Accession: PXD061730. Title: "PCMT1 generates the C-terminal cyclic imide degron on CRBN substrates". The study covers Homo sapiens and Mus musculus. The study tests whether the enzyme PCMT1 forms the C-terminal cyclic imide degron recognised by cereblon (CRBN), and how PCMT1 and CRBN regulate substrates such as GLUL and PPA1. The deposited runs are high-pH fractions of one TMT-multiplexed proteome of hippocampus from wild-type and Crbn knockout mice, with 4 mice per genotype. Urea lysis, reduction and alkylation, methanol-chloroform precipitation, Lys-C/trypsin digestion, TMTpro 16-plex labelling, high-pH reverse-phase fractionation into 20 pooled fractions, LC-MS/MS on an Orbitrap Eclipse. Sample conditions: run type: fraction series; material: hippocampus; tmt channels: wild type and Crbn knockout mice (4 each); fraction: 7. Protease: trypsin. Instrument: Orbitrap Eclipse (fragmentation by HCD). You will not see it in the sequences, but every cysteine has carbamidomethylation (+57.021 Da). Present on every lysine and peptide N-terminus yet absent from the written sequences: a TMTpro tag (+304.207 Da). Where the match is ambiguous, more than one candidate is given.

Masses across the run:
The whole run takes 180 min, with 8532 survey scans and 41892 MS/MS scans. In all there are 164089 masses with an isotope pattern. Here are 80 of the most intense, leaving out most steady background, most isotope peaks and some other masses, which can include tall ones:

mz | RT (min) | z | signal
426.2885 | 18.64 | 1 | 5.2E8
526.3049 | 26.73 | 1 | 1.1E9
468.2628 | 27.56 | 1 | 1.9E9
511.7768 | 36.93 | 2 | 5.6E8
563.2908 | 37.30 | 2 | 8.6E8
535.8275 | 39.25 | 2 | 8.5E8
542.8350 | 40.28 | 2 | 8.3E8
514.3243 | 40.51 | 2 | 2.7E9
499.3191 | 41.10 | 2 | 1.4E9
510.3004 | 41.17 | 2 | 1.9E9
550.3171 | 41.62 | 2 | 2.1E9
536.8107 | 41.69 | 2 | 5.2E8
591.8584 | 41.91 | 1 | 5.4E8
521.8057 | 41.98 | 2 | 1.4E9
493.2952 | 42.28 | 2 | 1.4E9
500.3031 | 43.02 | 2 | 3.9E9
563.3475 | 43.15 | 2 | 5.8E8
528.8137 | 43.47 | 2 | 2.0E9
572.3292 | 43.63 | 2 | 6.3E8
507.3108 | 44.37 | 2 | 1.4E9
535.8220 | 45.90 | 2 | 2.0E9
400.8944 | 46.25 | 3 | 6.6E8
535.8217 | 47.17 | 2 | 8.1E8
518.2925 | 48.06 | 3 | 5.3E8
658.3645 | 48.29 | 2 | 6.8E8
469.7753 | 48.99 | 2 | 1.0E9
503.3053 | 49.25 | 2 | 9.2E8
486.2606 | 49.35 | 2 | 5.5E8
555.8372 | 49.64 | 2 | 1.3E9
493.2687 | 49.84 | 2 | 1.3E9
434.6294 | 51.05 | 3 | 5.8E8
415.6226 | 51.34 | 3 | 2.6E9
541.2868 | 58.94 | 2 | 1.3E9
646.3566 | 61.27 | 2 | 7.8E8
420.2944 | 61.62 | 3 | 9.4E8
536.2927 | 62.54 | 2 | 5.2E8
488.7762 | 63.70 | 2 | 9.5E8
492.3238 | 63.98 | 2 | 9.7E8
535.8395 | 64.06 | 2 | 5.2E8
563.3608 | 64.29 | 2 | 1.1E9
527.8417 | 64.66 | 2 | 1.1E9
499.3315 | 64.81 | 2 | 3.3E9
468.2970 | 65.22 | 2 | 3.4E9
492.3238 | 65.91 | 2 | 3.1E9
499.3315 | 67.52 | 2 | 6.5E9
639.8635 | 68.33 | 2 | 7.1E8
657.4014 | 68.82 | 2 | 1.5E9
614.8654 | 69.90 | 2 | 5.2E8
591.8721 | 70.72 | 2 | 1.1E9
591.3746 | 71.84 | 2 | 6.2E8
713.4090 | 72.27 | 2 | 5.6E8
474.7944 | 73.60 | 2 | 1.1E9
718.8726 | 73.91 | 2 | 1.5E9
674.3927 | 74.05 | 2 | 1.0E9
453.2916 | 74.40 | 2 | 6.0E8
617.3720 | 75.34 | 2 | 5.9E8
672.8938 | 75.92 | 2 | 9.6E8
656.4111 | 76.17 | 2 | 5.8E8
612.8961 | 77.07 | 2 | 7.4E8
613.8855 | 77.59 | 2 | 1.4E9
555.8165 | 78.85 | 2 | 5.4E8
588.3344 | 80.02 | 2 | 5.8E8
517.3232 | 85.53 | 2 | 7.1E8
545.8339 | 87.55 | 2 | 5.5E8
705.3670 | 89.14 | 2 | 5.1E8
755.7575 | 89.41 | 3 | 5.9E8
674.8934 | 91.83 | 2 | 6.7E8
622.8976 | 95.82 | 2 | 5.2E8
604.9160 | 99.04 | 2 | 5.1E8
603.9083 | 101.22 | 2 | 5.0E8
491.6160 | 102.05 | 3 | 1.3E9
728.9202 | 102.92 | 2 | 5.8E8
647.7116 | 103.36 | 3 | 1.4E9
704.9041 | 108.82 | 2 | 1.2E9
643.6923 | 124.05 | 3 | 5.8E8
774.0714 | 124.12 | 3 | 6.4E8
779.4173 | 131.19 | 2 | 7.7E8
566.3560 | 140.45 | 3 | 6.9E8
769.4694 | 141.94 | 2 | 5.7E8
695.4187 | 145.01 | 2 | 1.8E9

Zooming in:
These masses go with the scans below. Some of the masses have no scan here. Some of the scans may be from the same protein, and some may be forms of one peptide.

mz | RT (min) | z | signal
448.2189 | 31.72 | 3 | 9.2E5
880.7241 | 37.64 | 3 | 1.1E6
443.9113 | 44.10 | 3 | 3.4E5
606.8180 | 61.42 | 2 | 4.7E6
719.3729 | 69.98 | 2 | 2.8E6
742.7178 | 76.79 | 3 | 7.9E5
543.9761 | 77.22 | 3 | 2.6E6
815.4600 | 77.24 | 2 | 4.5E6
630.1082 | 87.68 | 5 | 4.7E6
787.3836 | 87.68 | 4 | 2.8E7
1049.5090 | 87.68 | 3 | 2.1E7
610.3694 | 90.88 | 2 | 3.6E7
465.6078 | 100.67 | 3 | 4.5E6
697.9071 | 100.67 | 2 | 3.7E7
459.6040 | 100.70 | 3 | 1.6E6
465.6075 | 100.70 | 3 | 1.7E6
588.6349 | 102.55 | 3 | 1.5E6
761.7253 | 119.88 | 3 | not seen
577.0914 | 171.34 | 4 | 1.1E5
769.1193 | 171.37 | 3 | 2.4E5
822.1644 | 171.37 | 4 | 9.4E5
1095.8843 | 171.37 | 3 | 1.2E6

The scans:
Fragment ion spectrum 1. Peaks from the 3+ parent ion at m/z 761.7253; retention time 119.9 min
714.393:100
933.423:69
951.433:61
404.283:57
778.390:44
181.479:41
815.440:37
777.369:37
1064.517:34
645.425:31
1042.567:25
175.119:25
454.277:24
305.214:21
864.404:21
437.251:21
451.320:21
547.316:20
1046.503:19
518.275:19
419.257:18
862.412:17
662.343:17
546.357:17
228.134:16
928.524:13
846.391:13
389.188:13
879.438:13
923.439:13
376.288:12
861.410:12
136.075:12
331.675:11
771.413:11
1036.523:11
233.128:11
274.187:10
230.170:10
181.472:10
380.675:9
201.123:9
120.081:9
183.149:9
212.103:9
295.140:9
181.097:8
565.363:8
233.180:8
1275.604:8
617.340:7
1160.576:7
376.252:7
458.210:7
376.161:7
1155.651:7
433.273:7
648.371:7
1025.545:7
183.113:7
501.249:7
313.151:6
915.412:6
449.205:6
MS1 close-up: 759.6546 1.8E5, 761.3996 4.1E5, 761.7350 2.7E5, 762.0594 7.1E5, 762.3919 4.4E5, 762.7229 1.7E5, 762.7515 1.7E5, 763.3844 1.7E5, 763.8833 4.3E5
Marked peaks: 175.12 is y1, 274.19 is y2, 518.28 is y4, 778.39 is y6, 879.44 is y7, 419.26 is b1, 547.32 is b2, 662.34 is b3, 777.37 is b4, 864.40 is b5, 951.43 is b6, 1064.52 is b7, 454.28 is y4-64, 501.25 is y4-17, 617.34 is y5-64, 714.39 is y6-64, 815.44 is y7-64, 862.41 is y7-17, 928.52 is y8-64, 1042.57 is y9-64, 1155.65 is y10-64, 846.39 is b5-18, 933.42 is b6-18, 1046.50 is b7-18, 1160.58 is b8-17, 923.44 is a6, 1036.52 is a7, 136.08 is immonium Y, 305.21 is intact tag
Match: NQDDSSLLNLTPYPM[Oxidation]VR
Chance of being right: 99%
Source protein: Regulator of G-protein signaling 7-binding protein (Rgs7bp, Q8BQP9)

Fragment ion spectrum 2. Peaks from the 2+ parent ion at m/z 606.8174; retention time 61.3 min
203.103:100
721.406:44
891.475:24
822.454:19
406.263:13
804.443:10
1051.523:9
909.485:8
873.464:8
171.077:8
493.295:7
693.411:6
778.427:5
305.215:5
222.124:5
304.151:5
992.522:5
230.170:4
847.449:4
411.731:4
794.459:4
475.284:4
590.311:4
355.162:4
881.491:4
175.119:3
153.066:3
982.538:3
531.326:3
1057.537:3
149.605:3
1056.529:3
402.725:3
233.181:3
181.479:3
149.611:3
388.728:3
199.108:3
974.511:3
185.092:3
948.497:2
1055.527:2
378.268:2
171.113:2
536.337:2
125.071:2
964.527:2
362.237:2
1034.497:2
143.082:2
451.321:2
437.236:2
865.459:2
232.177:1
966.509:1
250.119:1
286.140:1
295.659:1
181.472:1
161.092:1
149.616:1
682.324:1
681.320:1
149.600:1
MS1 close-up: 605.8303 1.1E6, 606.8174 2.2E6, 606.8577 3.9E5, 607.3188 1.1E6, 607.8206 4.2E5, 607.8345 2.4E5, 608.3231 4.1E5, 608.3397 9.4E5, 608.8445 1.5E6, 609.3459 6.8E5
Marked peaks: 203.10 is y2, 304.15 is y3, 406.26 is b1, 493.30 is b2, 721.41 is b4, 822.45 is b5, 909.49 is b6, 185.09 is y2-18, 286.14 is y3-18, 475.28 is b2-18, 590.31 is b3-18, 804.44 is b5-18, 891.48 is b6-18, 992.52 is b7-18, 378.27 is a1, 693.41 is a4, 794.46 is a5, 881.49 is a6, 171.11 is int(TP-28), 199.11 is int(TP), 305.22 is intact tag
Match: TSDLTSTPS
Chance of being right: 99%
Source protein: Protein bassoon (Bsn, O88737)

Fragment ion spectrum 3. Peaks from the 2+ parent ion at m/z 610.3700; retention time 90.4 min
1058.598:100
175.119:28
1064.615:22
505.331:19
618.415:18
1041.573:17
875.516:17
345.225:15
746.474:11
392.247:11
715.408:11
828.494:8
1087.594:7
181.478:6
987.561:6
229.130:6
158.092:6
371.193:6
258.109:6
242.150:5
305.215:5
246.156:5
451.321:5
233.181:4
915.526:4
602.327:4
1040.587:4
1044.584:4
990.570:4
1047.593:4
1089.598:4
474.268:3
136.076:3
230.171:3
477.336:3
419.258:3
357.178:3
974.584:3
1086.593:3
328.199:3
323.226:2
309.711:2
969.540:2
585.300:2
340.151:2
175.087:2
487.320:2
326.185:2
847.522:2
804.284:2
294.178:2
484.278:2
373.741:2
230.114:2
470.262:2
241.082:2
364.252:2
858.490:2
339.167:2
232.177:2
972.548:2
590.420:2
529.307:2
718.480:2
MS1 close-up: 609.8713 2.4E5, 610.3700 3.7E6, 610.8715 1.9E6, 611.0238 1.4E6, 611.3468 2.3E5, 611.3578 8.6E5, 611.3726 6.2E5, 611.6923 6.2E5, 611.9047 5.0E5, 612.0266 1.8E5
Marked peaks: 175.12 is y1, 246.16 is y2, 345.23 is y3, 474.27 is y4, 602.33 is y5, 715.41 is y6, 828.49 is y7, 392.25 is b1, 505.33 is b2, 618.42 is b3, 746.47 is b4, 875.52 is b5, 974.58 is b6, 158.09 is y1-17, 229.13 is y2-17, 328.20 is y3-17, 585.30 is y5-17, 487.32 is b2-18, 858.49 is b5-17, 364.25 is a1, 477.34 is a2, 590.42 is a3, 718.48 is a4, 847.52 is a5, 230.11 is int(QE-28), 242.15 is int(IQ), 258.11 is int(QE), 339.17 is int(QEV-18), 357.18 is int(QEV), 371.19 is int(IQE), 470.26 is int(IQEV), 484.28 is int(IIQE), 305.22 is intact tag
Match: SIIQEVAR
Chance of being right: 99%
Source protein: Protein disulfide-isomerase TMX3 (Tmx3, Q8BXZ1)

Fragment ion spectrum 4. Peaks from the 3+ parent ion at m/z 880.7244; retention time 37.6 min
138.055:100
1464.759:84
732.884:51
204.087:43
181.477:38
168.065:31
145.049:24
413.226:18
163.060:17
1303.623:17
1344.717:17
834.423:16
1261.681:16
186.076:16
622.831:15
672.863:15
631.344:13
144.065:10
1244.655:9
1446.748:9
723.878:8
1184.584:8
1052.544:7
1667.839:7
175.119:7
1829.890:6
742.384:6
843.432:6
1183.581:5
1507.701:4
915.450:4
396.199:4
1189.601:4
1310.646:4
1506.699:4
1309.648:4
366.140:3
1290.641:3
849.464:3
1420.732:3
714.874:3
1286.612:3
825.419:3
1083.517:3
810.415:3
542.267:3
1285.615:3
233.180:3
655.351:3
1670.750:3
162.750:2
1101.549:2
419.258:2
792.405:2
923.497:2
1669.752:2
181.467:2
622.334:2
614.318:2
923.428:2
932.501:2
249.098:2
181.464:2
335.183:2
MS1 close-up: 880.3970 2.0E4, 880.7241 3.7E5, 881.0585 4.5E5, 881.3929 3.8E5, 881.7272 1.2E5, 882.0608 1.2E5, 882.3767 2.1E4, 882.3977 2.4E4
Marked peaks: 175.12 is y1, 413.23 is y3, 542.27 is y4, 655.35 is y5, 742.38 is y6, 843.43 is y7, 419.26 is b1, 849.46 is b5, 396.20 is y3-17, 825.42 is y7-18, 138.06 is HexNAc fragment, 144.07 is HexNAc fragment, 168.07 is HexNAc-2H2O, 186.08 is HexNAc-H2O, 204.09 is HexNAc, 366.14 is HexHexNAc, 631.34 is Y0^2, 732.88 is Y1^2, 834.42 is Y2^2, 915.45 is Y3^2, 1261.68 is Y0, 1464.76 is Y1, 1667.84 is Y2, 1829.89 is Y3
Match: N[Glycan:HexNAc2Hex6]TSLEHTR
Chance of being right: 90%
Source protein: Protein disulfide-isomerase TMX3 (Tmx3, Q8BXZ1)

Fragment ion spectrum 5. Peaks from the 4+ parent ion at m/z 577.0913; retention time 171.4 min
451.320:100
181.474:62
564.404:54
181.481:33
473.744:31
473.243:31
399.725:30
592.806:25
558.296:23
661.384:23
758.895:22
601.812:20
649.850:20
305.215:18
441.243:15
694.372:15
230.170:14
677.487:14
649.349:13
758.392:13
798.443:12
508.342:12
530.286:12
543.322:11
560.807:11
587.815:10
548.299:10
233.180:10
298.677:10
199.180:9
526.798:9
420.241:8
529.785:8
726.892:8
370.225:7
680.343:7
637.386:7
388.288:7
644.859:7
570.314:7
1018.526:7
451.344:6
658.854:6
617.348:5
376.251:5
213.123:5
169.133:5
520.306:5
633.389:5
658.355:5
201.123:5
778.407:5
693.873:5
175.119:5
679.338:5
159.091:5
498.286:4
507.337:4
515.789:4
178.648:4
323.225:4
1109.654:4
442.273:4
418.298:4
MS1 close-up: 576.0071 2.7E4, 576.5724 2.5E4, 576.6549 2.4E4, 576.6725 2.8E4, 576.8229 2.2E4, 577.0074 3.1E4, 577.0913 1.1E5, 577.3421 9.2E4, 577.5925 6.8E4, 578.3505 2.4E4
Marked peaks: 451.32 is y1, 564.40 is y2, 677.49 is y3, 420.24 is b1, 548.30 is b3, 661.38 is b4, 798.44 is b5, 399.73 is b5^2, 473.24 is b6^2, 529.79 is b7^2, 558.30 is b8^2, 601.81 is b9^2, 658.36 is b10^2, 693.87 is b11^2, 758.39 is b12^2, 530.29 is b3-18, 592.81 is b9-18^2, 649.35 is b10-18^2, 520.31 is a3, 633.39 is a4, 201.12 is int(SL), 305.22 is intact tag, 473.74 is b6^2 isotope, 649.85 is b10-18^2 isotope, 658.85 is b10^2 isotope, 758.90 is b12^2 isotope
Match: DGALHM[Oxidation]IGSLAEILLK
Chance of being right: 99%
Source protein: Importin-7 (Ipo7, Q9EPL8)

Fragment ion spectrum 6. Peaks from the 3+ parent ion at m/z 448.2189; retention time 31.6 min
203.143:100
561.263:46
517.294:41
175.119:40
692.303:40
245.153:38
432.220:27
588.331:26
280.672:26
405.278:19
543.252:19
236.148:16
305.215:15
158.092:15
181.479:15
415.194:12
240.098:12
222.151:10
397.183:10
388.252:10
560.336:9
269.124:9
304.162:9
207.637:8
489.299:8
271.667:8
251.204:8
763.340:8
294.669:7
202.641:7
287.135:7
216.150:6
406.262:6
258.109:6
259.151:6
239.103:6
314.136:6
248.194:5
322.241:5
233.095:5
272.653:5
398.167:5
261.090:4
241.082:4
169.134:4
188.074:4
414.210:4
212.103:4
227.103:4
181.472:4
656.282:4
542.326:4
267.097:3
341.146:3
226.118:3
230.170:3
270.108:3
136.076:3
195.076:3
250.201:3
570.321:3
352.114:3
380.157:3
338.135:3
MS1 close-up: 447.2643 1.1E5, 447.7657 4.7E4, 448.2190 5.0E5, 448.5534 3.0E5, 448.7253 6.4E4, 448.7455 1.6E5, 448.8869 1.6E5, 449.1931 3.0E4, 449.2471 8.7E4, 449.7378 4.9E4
Marked peaks: nothing assigned
Match: unassigned

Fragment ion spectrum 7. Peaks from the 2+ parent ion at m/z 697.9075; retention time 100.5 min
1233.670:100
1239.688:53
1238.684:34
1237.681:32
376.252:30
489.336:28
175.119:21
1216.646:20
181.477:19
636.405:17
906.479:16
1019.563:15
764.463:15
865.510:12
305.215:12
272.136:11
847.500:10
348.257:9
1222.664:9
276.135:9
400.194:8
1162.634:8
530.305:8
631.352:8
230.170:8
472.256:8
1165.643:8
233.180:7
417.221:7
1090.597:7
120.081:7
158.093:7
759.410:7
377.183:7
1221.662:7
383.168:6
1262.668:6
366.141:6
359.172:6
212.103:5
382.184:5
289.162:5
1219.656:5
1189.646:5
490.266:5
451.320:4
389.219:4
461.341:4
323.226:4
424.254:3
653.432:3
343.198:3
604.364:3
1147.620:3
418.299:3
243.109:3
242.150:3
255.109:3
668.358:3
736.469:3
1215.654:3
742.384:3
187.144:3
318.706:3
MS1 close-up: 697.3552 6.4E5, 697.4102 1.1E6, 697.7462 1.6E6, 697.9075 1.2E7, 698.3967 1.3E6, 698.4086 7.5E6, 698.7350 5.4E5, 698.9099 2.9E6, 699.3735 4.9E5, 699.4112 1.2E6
Marked peaks: 175.12 is y1, 289.16 is y2, 417.22 is y3, 530.31 is y4, 631.35 is y5, 759.41 is y6, 906.48 is y7, 1019.56 is y8, 376.25 is b1, 489.34 is b2, 636.41 is b3, 764.46 is b4, 865.51 is b5, 158.09 is y1-17, 272.14 is y2-17, 400.19 is y3-17, 742.38 is y6-17, 847.50 is b5-18, 348.26 is a1, 461.34 is a2, 736.47 is a4, 343.20 is int(QTI), 359.17 is int(FQT-18), 377.18 is int(FQT), 389.22 is int(IFQ), 490.27 is int(IFQT), 120.08 is immonium F, 305.22 is intact tag
Match: AIFQTIQNR
Chance of being right: 99%
Source protein: Importin-7 (Ipo7, Q9EPL8)

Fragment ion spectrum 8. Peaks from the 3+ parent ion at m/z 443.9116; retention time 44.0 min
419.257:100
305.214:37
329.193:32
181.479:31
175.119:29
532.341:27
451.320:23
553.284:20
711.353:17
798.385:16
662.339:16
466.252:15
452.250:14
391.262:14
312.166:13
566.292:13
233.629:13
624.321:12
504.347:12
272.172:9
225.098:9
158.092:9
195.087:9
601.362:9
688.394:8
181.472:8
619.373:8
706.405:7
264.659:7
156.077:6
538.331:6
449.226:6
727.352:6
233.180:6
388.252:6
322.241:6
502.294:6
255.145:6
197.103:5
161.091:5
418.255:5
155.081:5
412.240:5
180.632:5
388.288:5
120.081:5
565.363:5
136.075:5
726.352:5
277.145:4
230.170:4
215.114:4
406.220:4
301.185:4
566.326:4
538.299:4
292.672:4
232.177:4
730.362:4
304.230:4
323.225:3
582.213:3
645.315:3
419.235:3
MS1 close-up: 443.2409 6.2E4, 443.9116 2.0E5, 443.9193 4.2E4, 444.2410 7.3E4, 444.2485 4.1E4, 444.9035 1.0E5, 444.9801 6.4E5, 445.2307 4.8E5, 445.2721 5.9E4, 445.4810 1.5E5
Marked peaks: 175.12 is y1, 272.17 is y2, 329.19 is y3, 466.25 is y4, 233.63 is y4^2, 553.28 is y5, 277.15 is y5^2, 624.32 is y6, 711.35 is y7, 798.39 is y8, 419.26 is b1, 532.34 is b2, 619.37 is b3, 706.41 is b4, 158.09 is y1-17, 255.15 is y2-17, 312.17 is y3-17, 449.23 is y4-17, 601.36 is b3-18, 688.39 is b4-18, 391.26 is a1, 504.35 is a2, 155.08 is int(GP), 195.09 is int(HG), 197.10 is int(SH-28), 225.10 is int(SH), 305.21 is intact tag
Match: NLSSASHGPR
Chance of being right: 99%
Source protein: GRB2-associated-binding protein 2 (Gab2, Q9Z1S8)

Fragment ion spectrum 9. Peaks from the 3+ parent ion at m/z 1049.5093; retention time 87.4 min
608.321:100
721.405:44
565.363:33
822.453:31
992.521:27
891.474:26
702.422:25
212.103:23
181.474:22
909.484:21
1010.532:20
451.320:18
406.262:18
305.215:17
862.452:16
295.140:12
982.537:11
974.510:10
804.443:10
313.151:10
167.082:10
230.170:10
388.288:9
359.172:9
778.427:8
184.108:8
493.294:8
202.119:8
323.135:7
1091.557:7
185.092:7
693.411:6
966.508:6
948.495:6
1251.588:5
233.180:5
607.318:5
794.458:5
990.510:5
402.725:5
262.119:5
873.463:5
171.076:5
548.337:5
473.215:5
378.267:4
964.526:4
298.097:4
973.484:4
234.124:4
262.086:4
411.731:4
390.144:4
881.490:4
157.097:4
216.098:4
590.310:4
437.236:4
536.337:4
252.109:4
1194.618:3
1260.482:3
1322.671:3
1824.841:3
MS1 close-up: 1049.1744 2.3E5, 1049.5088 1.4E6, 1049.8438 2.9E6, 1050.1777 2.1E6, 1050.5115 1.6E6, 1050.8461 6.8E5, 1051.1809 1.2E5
Against scan 2, the neutral mass is about 1933.89 Da heavier. Recurring here: scan 2's b1, b2, b4, b5 and b6.
Marked peaks: 451.32 is y1, 565.36 is y2, 702.42 is y3, 862.45 is y4, 990.51 is y5, 1091.56 is y6, 1251.59 is y7, 1824.84 is y12, 406.26 is b1, 493.29 is b2, 608.32 is b3, 721.41 is b4, 822.45 is b5, 909.48 is b6, 1010.53 is b7, 1194.62 is b9, 1322.67 is b10, 548.34 is y2-17, 973.48 is y5-17, 590.31 is b3-18, 804.44 is b5-18, 891.47 is b6-18, 992.52 is b7-18, 378.27 is a1, 693.41 is a4, 794.46 is a5, 881.49 is a6, 982.54 is a7, 157.10 is int(PS-28), 167.08 is int(PS-18), 184.11 is int(PN-28), 185.09 is int(PS), 212.10 is int(PN), 216.10 is int(SQ), 234.12 is int(NF-28), 252.11 is int(HN), 262.09 is int(TC), 262.12 is int(NF), 295.14 is int(PSQ-18), 298.10 is int(CH), 313.15 is int(PSQ), 359.17 is int(PNF), 390.14 is int(CTQ), 473.22 is int(PNFN), 305.22 is intact tag
Match: TSDLTSTPSQPNFNTCTQCHNK
Chance of being right: 99%
Source protein: Protein bassoon (Bsn, O88737)

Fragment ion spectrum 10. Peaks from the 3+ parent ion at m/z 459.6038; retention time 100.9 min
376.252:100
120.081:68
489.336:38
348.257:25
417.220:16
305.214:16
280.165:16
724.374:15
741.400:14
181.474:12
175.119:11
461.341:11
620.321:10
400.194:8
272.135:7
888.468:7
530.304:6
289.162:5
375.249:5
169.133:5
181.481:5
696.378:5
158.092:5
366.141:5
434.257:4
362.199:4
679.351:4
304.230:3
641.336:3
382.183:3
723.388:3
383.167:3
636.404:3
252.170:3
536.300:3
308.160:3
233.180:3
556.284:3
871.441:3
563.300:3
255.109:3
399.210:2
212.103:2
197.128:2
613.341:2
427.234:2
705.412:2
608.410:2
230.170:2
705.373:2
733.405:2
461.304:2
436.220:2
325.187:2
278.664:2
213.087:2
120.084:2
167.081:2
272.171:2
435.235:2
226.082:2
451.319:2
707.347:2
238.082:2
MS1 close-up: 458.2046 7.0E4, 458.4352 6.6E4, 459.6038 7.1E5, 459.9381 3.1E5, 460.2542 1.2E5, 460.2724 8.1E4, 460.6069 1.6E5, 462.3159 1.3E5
Against scan 7, this peptide measures about 18.01 Da lighter. Recurring here: scan 7's b1, b2, b3, y1, y2, y3 and y4. Moved by the same mass: scan 7's y5 to 613.34, y6 to 741.40, y7 to 888.47.
Marked peaks: 175.12 is y1, 289.16 is y2, 417.22 is y3, 530.30 is y4, 613.34 is y5, 741.40 is y6, 888.47 is y7, 376.25 is b1, 489.34 is b2, 636.40 is b3, 158.09 is y1-17, 272.14 is y2-17, 399.21 is y3-18, 400.19 is y3-17, 723.39 is y6-18, 724.37 is y6-17, 362.20 is y6-18^2, 871.44 is y7-17, 436.22 is y7-17^2, 348.26 is a1, 461.34 is a2, 608.41 is a3, 169.13 is int(T[Dehydrated]I-28), 197.13 is int(T[Dehydrated]I), 212.10 is int(QT[Dehydrated]), 325.19 is int(QT[Dehydrated]I), 120.08 is immonium F, 305.21 is intact tag
Match: AIFQT[Dehydrated]IQNR
Chance of being right: 90%
Source protein: Importin-7 (Ipo7, Q9EPL8)

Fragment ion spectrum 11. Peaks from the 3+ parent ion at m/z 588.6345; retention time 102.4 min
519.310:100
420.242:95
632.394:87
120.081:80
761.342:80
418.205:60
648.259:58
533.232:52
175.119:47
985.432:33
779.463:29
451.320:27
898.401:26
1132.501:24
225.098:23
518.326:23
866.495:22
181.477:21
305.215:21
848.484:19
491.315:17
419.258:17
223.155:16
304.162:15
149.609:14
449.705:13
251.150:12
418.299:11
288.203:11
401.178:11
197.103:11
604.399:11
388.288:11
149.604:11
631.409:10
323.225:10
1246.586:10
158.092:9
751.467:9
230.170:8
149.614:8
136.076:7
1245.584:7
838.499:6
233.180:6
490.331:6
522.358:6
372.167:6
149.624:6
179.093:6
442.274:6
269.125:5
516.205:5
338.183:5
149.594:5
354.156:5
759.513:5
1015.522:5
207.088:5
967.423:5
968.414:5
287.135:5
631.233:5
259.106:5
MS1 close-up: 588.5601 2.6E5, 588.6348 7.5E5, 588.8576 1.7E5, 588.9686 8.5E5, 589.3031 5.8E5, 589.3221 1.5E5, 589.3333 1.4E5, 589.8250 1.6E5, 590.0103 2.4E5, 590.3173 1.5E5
Marked peaks: 175.12 is y1, 304.16 is y2, 418.21 is y3, 533.23 is y4, 648.26 is y5, 761.34 is y6, 898.40 is y7, 449.71 is y7^2, 985.43 is y8, 1132.50 is y9, 1245.58 is y10, 420.24 is b1, 519.31 is b2, 632.39 is b3, 779.46 is b4, 866.50 is b5, 158.09 is y1-17, 287.14 is y2-17, 401.18 is y3-17, 516.21 is y4-17, 631.23 is y5-17, 372.17 is y6-18^2, 967.42 is y8-18, 968.41 is y8-17, 848.48 is b5-18, 491.32 is a2, 604.40 is a3, 751.47 is a4, 838.50 is a5, 197.10 is int(SH-28), 207.09 is int(SH-18), 223.16 is int(HL-28), 225.10 is int(SH), 251.15 is int(HL), 338.18 is int(SHL), 120.08 is immonium F, 305.22 is intact tag, 1246.59 is y10 isotope
Match: N[Deamidated]VLFSHLDDNER
Chance of being right: 98%
Source protein: cAMP-dependent protein kinase type I-alpha regulatory subunit (Prkar1a, Q9DBC7) (or a close relative)

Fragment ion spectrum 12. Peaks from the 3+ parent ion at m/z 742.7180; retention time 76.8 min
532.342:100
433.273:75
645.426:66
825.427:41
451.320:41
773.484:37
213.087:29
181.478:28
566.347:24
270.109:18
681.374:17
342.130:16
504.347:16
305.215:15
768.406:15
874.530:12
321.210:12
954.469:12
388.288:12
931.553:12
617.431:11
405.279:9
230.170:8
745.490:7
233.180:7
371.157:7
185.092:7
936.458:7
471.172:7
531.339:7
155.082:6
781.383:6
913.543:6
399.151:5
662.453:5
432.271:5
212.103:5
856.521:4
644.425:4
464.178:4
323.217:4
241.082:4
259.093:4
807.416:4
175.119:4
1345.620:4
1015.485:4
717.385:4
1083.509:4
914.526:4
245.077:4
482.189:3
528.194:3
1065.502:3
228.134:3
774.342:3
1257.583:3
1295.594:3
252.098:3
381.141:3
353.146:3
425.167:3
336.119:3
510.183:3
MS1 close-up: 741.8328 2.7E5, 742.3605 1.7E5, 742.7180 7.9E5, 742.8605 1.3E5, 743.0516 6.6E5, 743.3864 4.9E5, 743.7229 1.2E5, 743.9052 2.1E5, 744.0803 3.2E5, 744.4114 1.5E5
Marked peaks: 451.32 is y1, 566.35 is y2, 681.37 is y3, 768.41 is y4, 825.43 is y5, 954.47 is y6, 1083.51 is y7, 1295.59 is y9, 433.27 is b1, 532.34 is b2, 645.43 is b3, 773.48 is b4, 874.53 is b5, 931.55 is b6, 807.42 is y5-18, 936.46 is y6-18, 1065.50 is y7-18, 856.52 is b5-18, 913.54 is b6-18, 914.53 is b6-17, 405.28 is a1, 504.35 is a2, 617.43 is a3, 745.49 is a4, 155.08 is int(GP), 185.09 is int(PD-28), 213.09 is int(PD), 241.08 is int(EE-18), 245.08 is int(DE), 259.09 is int(EE), 270.11 is int(GPD), 342.13 is int(PDE), 371.16 is int(TGPD), 399.15 is int(GPDE), 471.17 is int(PDEE), 528.19 is int(PDEEG), 305.22 is intact tag
Match: QVIQTGPDEEGSDDK
Chance of being right: 99%
Source protein: Importin-7 (Ipo7, Q9EPL8)

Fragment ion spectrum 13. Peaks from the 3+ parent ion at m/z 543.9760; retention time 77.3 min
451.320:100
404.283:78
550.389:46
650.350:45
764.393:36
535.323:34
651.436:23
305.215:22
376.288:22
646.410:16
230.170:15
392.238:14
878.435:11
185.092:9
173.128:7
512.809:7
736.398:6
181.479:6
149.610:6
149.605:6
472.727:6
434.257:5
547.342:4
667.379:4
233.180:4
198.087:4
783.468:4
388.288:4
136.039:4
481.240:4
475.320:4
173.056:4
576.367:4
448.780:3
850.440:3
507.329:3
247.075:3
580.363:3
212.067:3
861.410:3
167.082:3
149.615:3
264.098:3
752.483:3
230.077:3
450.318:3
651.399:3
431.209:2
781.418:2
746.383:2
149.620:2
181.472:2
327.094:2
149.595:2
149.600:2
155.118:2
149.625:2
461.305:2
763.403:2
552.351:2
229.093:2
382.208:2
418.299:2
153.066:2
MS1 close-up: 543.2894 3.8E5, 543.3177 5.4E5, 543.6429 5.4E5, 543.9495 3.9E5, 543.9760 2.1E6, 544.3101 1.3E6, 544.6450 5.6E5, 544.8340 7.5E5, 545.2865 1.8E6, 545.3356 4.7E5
Marked peaks: 451.32 is y1, 550.39 is y2, 651.44 is y3, 752.48 is y4, 404.28 is b1, 535.32 is b2, 650.35 is b3, 764.39 is b4, 878.44 is b5, 746.38 is b4-18, 861.41 is b5-17, 376.29 is a1, 507.33 is a2, 736.40 is a4, 850.44 is a5, 229.09 is int(NN), 230.08 is int(DN), 247.08 is int(MD), 305.22 is intact tag
Match: VMDNNTTVK
Chance of being right: 99%
Source protein: Protein Shroom2 (Shroom2, A2ALU4)

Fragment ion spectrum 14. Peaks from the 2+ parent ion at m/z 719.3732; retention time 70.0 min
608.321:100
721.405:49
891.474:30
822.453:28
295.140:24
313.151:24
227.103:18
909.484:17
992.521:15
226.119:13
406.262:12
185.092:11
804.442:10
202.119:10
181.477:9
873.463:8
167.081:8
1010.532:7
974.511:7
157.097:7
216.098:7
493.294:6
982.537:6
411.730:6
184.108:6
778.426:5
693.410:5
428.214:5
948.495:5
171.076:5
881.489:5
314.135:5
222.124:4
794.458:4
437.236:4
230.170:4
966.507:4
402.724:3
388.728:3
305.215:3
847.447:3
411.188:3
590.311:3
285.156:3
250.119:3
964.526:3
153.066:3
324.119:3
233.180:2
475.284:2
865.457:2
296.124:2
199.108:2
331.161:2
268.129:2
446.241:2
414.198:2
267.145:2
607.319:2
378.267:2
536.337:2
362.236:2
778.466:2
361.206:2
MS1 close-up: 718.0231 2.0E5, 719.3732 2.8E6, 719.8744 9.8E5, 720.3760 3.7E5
Compared with scan 2, the neutral mass is about 225.11 Da heavier. Shared peaks include scan 2's b1, b2, b4, b5 and b6. Shifted by that mass: scan 2's y2 to 428.21 (y4 here).
Marked peaks: 331.16 is y3, 428.21 is y4, 406.26 is b1, 493.29 is b2, 608.32 is b3, 721.41 is b4, 822.45 is b5, 909.48 is b6, 1010.53 is b7, 226.12 is y2-18, 227.10 is y2-17, 313.15 is y3-18, 314.14 is y3-17, 411.19 is y4-17, 475.28 is b2-18, 590.31 is b3-18, 804.44 is b5-18, 891.47 is b6-18, 992.52 is b7-18, 378.27 is a1, 693.41 is a4, 794.46 is a5, 881.49 is a6, 982.54 is a7, 157.10 is int(PS-28), 167.08 is int(PS-18), 185.09 is int(PS), 199.11 is int(TP), 216.10 is int(SQ), 414.20 is int(TPSQ), 305.22 is intact tag
Match: TSDLTSTPSQP
Chance of being right: 99%
Source protein: Protein bassoon (Bsn, O88737)

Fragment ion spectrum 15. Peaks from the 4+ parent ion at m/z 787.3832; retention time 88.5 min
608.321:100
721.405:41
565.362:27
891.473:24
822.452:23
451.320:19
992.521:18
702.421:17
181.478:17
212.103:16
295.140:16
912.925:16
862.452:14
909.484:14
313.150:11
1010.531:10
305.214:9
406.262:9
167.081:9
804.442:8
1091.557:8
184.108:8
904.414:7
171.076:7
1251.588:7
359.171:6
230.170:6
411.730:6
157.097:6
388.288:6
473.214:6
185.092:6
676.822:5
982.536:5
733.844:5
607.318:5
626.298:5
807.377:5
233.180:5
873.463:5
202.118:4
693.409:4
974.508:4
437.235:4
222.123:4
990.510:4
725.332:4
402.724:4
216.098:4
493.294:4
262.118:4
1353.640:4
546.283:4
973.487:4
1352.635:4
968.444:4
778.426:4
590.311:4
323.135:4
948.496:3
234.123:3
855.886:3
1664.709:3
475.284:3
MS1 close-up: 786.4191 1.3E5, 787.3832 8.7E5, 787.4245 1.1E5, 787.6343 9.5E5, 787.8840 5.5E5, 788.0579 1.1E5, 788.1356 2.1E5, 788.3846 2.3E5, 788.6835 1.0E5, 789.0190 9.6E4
The same neutral mass as scan 9, in a different charge state. The peaks in common include that scan's b7, y1, y2, y3, y4, y5, y6 and y7.
Marked peaks: 451.32 is y1, 565.36 is y2, 702.42 is y3, 862.45 is y4, 990.51 is y5, 1091.56 is y6, 546.28 is y6^2, 1251.59 is y7, 626.30 is y7^2, 1352.64 is y8, 676.82 is y8^2, 733.84 is y9^2, 807.38 is y10^2, 912.93 is y12^2, 406.26 is b1, 493.29 is b2, 608.32 is b3, 721.41 is b4, 822.45 is b5, 909.48 is b6, 1010.53 is b7, 973.49 is y5-17, 725.33 is y9-17^2, 855.89 is y11-17^2, 904.41 is y12-17^2, 968.44 is y13-17^2, 475.28 is b2-18, 590.31 is b3-18, 804.44 is b5-18, 891.47 is b6-18, 992.52 is b7-18, 693.41 is a4, 982.54 is a7, 157.10 is int(PS-28), 167.08 is int(PS-18), 184.11 is int(PN-28), 185.09 is int(PS), 212.10 is int(PN), 216.10 is int(SQ), 234.12 is int(NF-28), 262.12 is int(NF), 295.14 is int(PSQ-18), 313.15 is int(PSQ), 359.17 is int(PNF), 473.21 is int(PNFN), 305.21 is intact tag, 1353.64 is y8 isotope
Match: TSDLTSTPSQPNFNTCTQCHNK
Chance of being right: 99%
Source protein: Protein bassoon (Bsn, O88737)

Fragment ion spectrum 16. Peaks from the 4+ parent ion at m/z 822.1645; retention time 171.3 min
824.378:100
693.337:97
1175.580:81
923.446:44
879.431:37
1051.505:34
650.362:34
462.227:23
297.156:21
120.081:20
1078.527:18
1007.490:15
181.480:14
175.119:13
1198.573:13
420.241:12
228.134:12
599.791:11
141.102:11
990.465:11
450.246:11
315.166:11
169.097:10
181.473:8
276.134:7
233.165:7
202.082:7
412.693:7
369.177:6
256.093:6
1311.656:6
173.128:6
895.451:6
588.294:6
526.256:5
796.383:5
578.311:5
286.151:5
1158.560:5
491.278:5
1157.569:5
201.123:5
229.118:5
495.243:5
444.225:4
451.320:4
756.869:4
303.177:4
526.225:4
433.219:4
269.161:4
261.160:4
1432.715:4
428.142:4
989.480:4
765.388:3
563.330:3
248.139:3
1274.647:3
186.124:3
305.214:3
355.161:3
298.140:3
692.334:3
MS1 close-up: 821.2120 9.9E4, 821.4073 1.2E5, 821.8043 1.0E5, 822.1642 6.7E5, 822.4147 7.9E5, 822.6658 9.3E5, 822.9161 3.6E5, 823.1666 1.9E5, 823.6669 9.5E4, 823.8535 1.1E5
Marked peaks: 175.12 is y1, 303.18 is y2, 450.25 is y3, 563.33 is y4, 650.36 is y5, 765.39 is y6, 879.43 is y8, 1007.49 is y9, 1078.53 is y10, 1175.58 is y11, 588.29 is y11^2, 1274.65 is y12, 1432.72 is y14, 420.24 is b1, 491.28 is b2, 578.31 is b3, 693.34 is b4, 824.38 is b5, 923.45 is b6, 1051.51 is b7, 1198.57 is b8, 1311.66 is b9, 286.15 is y2-17, 433.22 is y3-17, 989.48 is y9-18, 990.47 is y9-17, 495.24 is y9-18^2, 1157.57 is y11-18, 1158.56 is y11-17, 796.38 is a5, 895.45 is a6, 141.10 is int(PA-28), 169.10 is int(PA), 173.13 is int(SI-28), 201.12 is int(SI), 202.08 is int(NS), 228.13 is int(VQ), 229.12 is int(LD), 233.17 is int(FI-28), 248.14 is int(QF-28), 261.16 is int(FI), 276.13 is int(QF), 297.16 is int(PAQ), 315.17 is int(INS), 526.23 is int(PAQGGD), 120.08 is immonium F, 305.21 is intact tag
Match: DASDMVQFINSILDGTVPAQGGDSIFQR
Chance of being right: 99%
Source protein: Protein disulfide-isomerase TMX3 (Tmx3, Q8BXZ1)

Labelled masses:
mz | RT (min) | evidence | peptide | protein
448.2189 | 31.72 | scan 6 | not assigned | -
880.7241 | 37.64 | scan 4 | N[Glycan:HexNAc2Hex6]TSLEHTR | Tmx3
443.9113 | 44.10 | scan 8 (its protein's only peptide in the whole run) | NLSSASHGPR | Gab2 (rests on one peptide)
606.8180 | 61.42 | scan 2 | TSDLTSTPS | Bsn
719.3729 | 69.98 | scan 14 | TSDLTSTPSQP | Bsn
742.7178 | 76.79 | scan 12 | QVIQTGPDEEGSDDK | Ipo7
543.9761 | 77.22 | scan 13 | VMDNNTTVK | Shroom2
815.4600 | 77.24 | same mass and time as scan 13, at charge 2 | VMDNNTTVK | Shroom2
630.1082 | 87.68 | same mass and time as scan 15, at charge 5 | TSDLTSTPSQPNFNTCTQCHNK | Bsn
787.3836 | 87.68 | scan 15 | TSDLTSTPSQPNFNTCTQCHNK | Bsn
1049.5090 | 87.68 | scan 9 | TSDLTSTPSQPNFNTCTQCHNK | Bsn
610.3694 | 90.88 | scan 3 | SIIQEVAR | Tmx3
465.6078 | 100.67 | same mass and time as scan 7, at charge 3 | AIFQTIQNR | Ipo7
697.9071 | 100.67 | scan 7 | AIFQTIQNR | Ipo7
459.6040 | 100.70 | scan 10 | AIFQT[Dehydrated]IQNR | Ipo7
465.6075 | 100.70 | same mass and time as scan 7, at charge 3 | AIFQTIQNR | Ipo7
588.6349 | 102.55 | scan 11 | N[Deamidated]VLFSHLDDNER | Prkar1a (or a close relative)
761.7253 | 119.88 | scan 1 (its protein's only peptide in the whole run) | NQDDSSLLNLTPYPM[Oxidation]VR | Rgs7bp (rests on one peptide)
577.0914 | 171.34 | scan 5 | DGALHM[Oxidation]IGSLAEILLK | Ipo7
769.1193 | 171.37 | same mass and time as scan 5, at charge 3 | DGALHM[Oxidation]IGSLAEILLK | Ipo7
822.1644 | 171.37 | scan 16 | DASDMVQFINSILDGTVPAQGGDSIFQR | Tmx3
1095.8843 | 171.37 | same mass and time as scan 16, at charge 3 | DASDMVQFINSILDGTVPAQGGDSIFQR | Tmx3

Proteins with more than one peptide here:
- Scans 2, 9, 14 and 15: 3 peptides of Protein bassoon (Bsn, O88737). These scans cover residues 172-193 of its 3942 residues.
- Scans 3, 4 and 16: 3 peptides of Protein disulfide-isomerase TMX3 (Tmx3, Q8BXZ1). These scans cover residues 261-268, 271-278 and 331-358 of its 456 residues.
- Scans 5, 7, 10 and 12: 3 peptides of Importin-7 (Ipo7, Q9EPL8). These scans cover residues 430-445, 590-604 and 964-972 of its 1038 residues.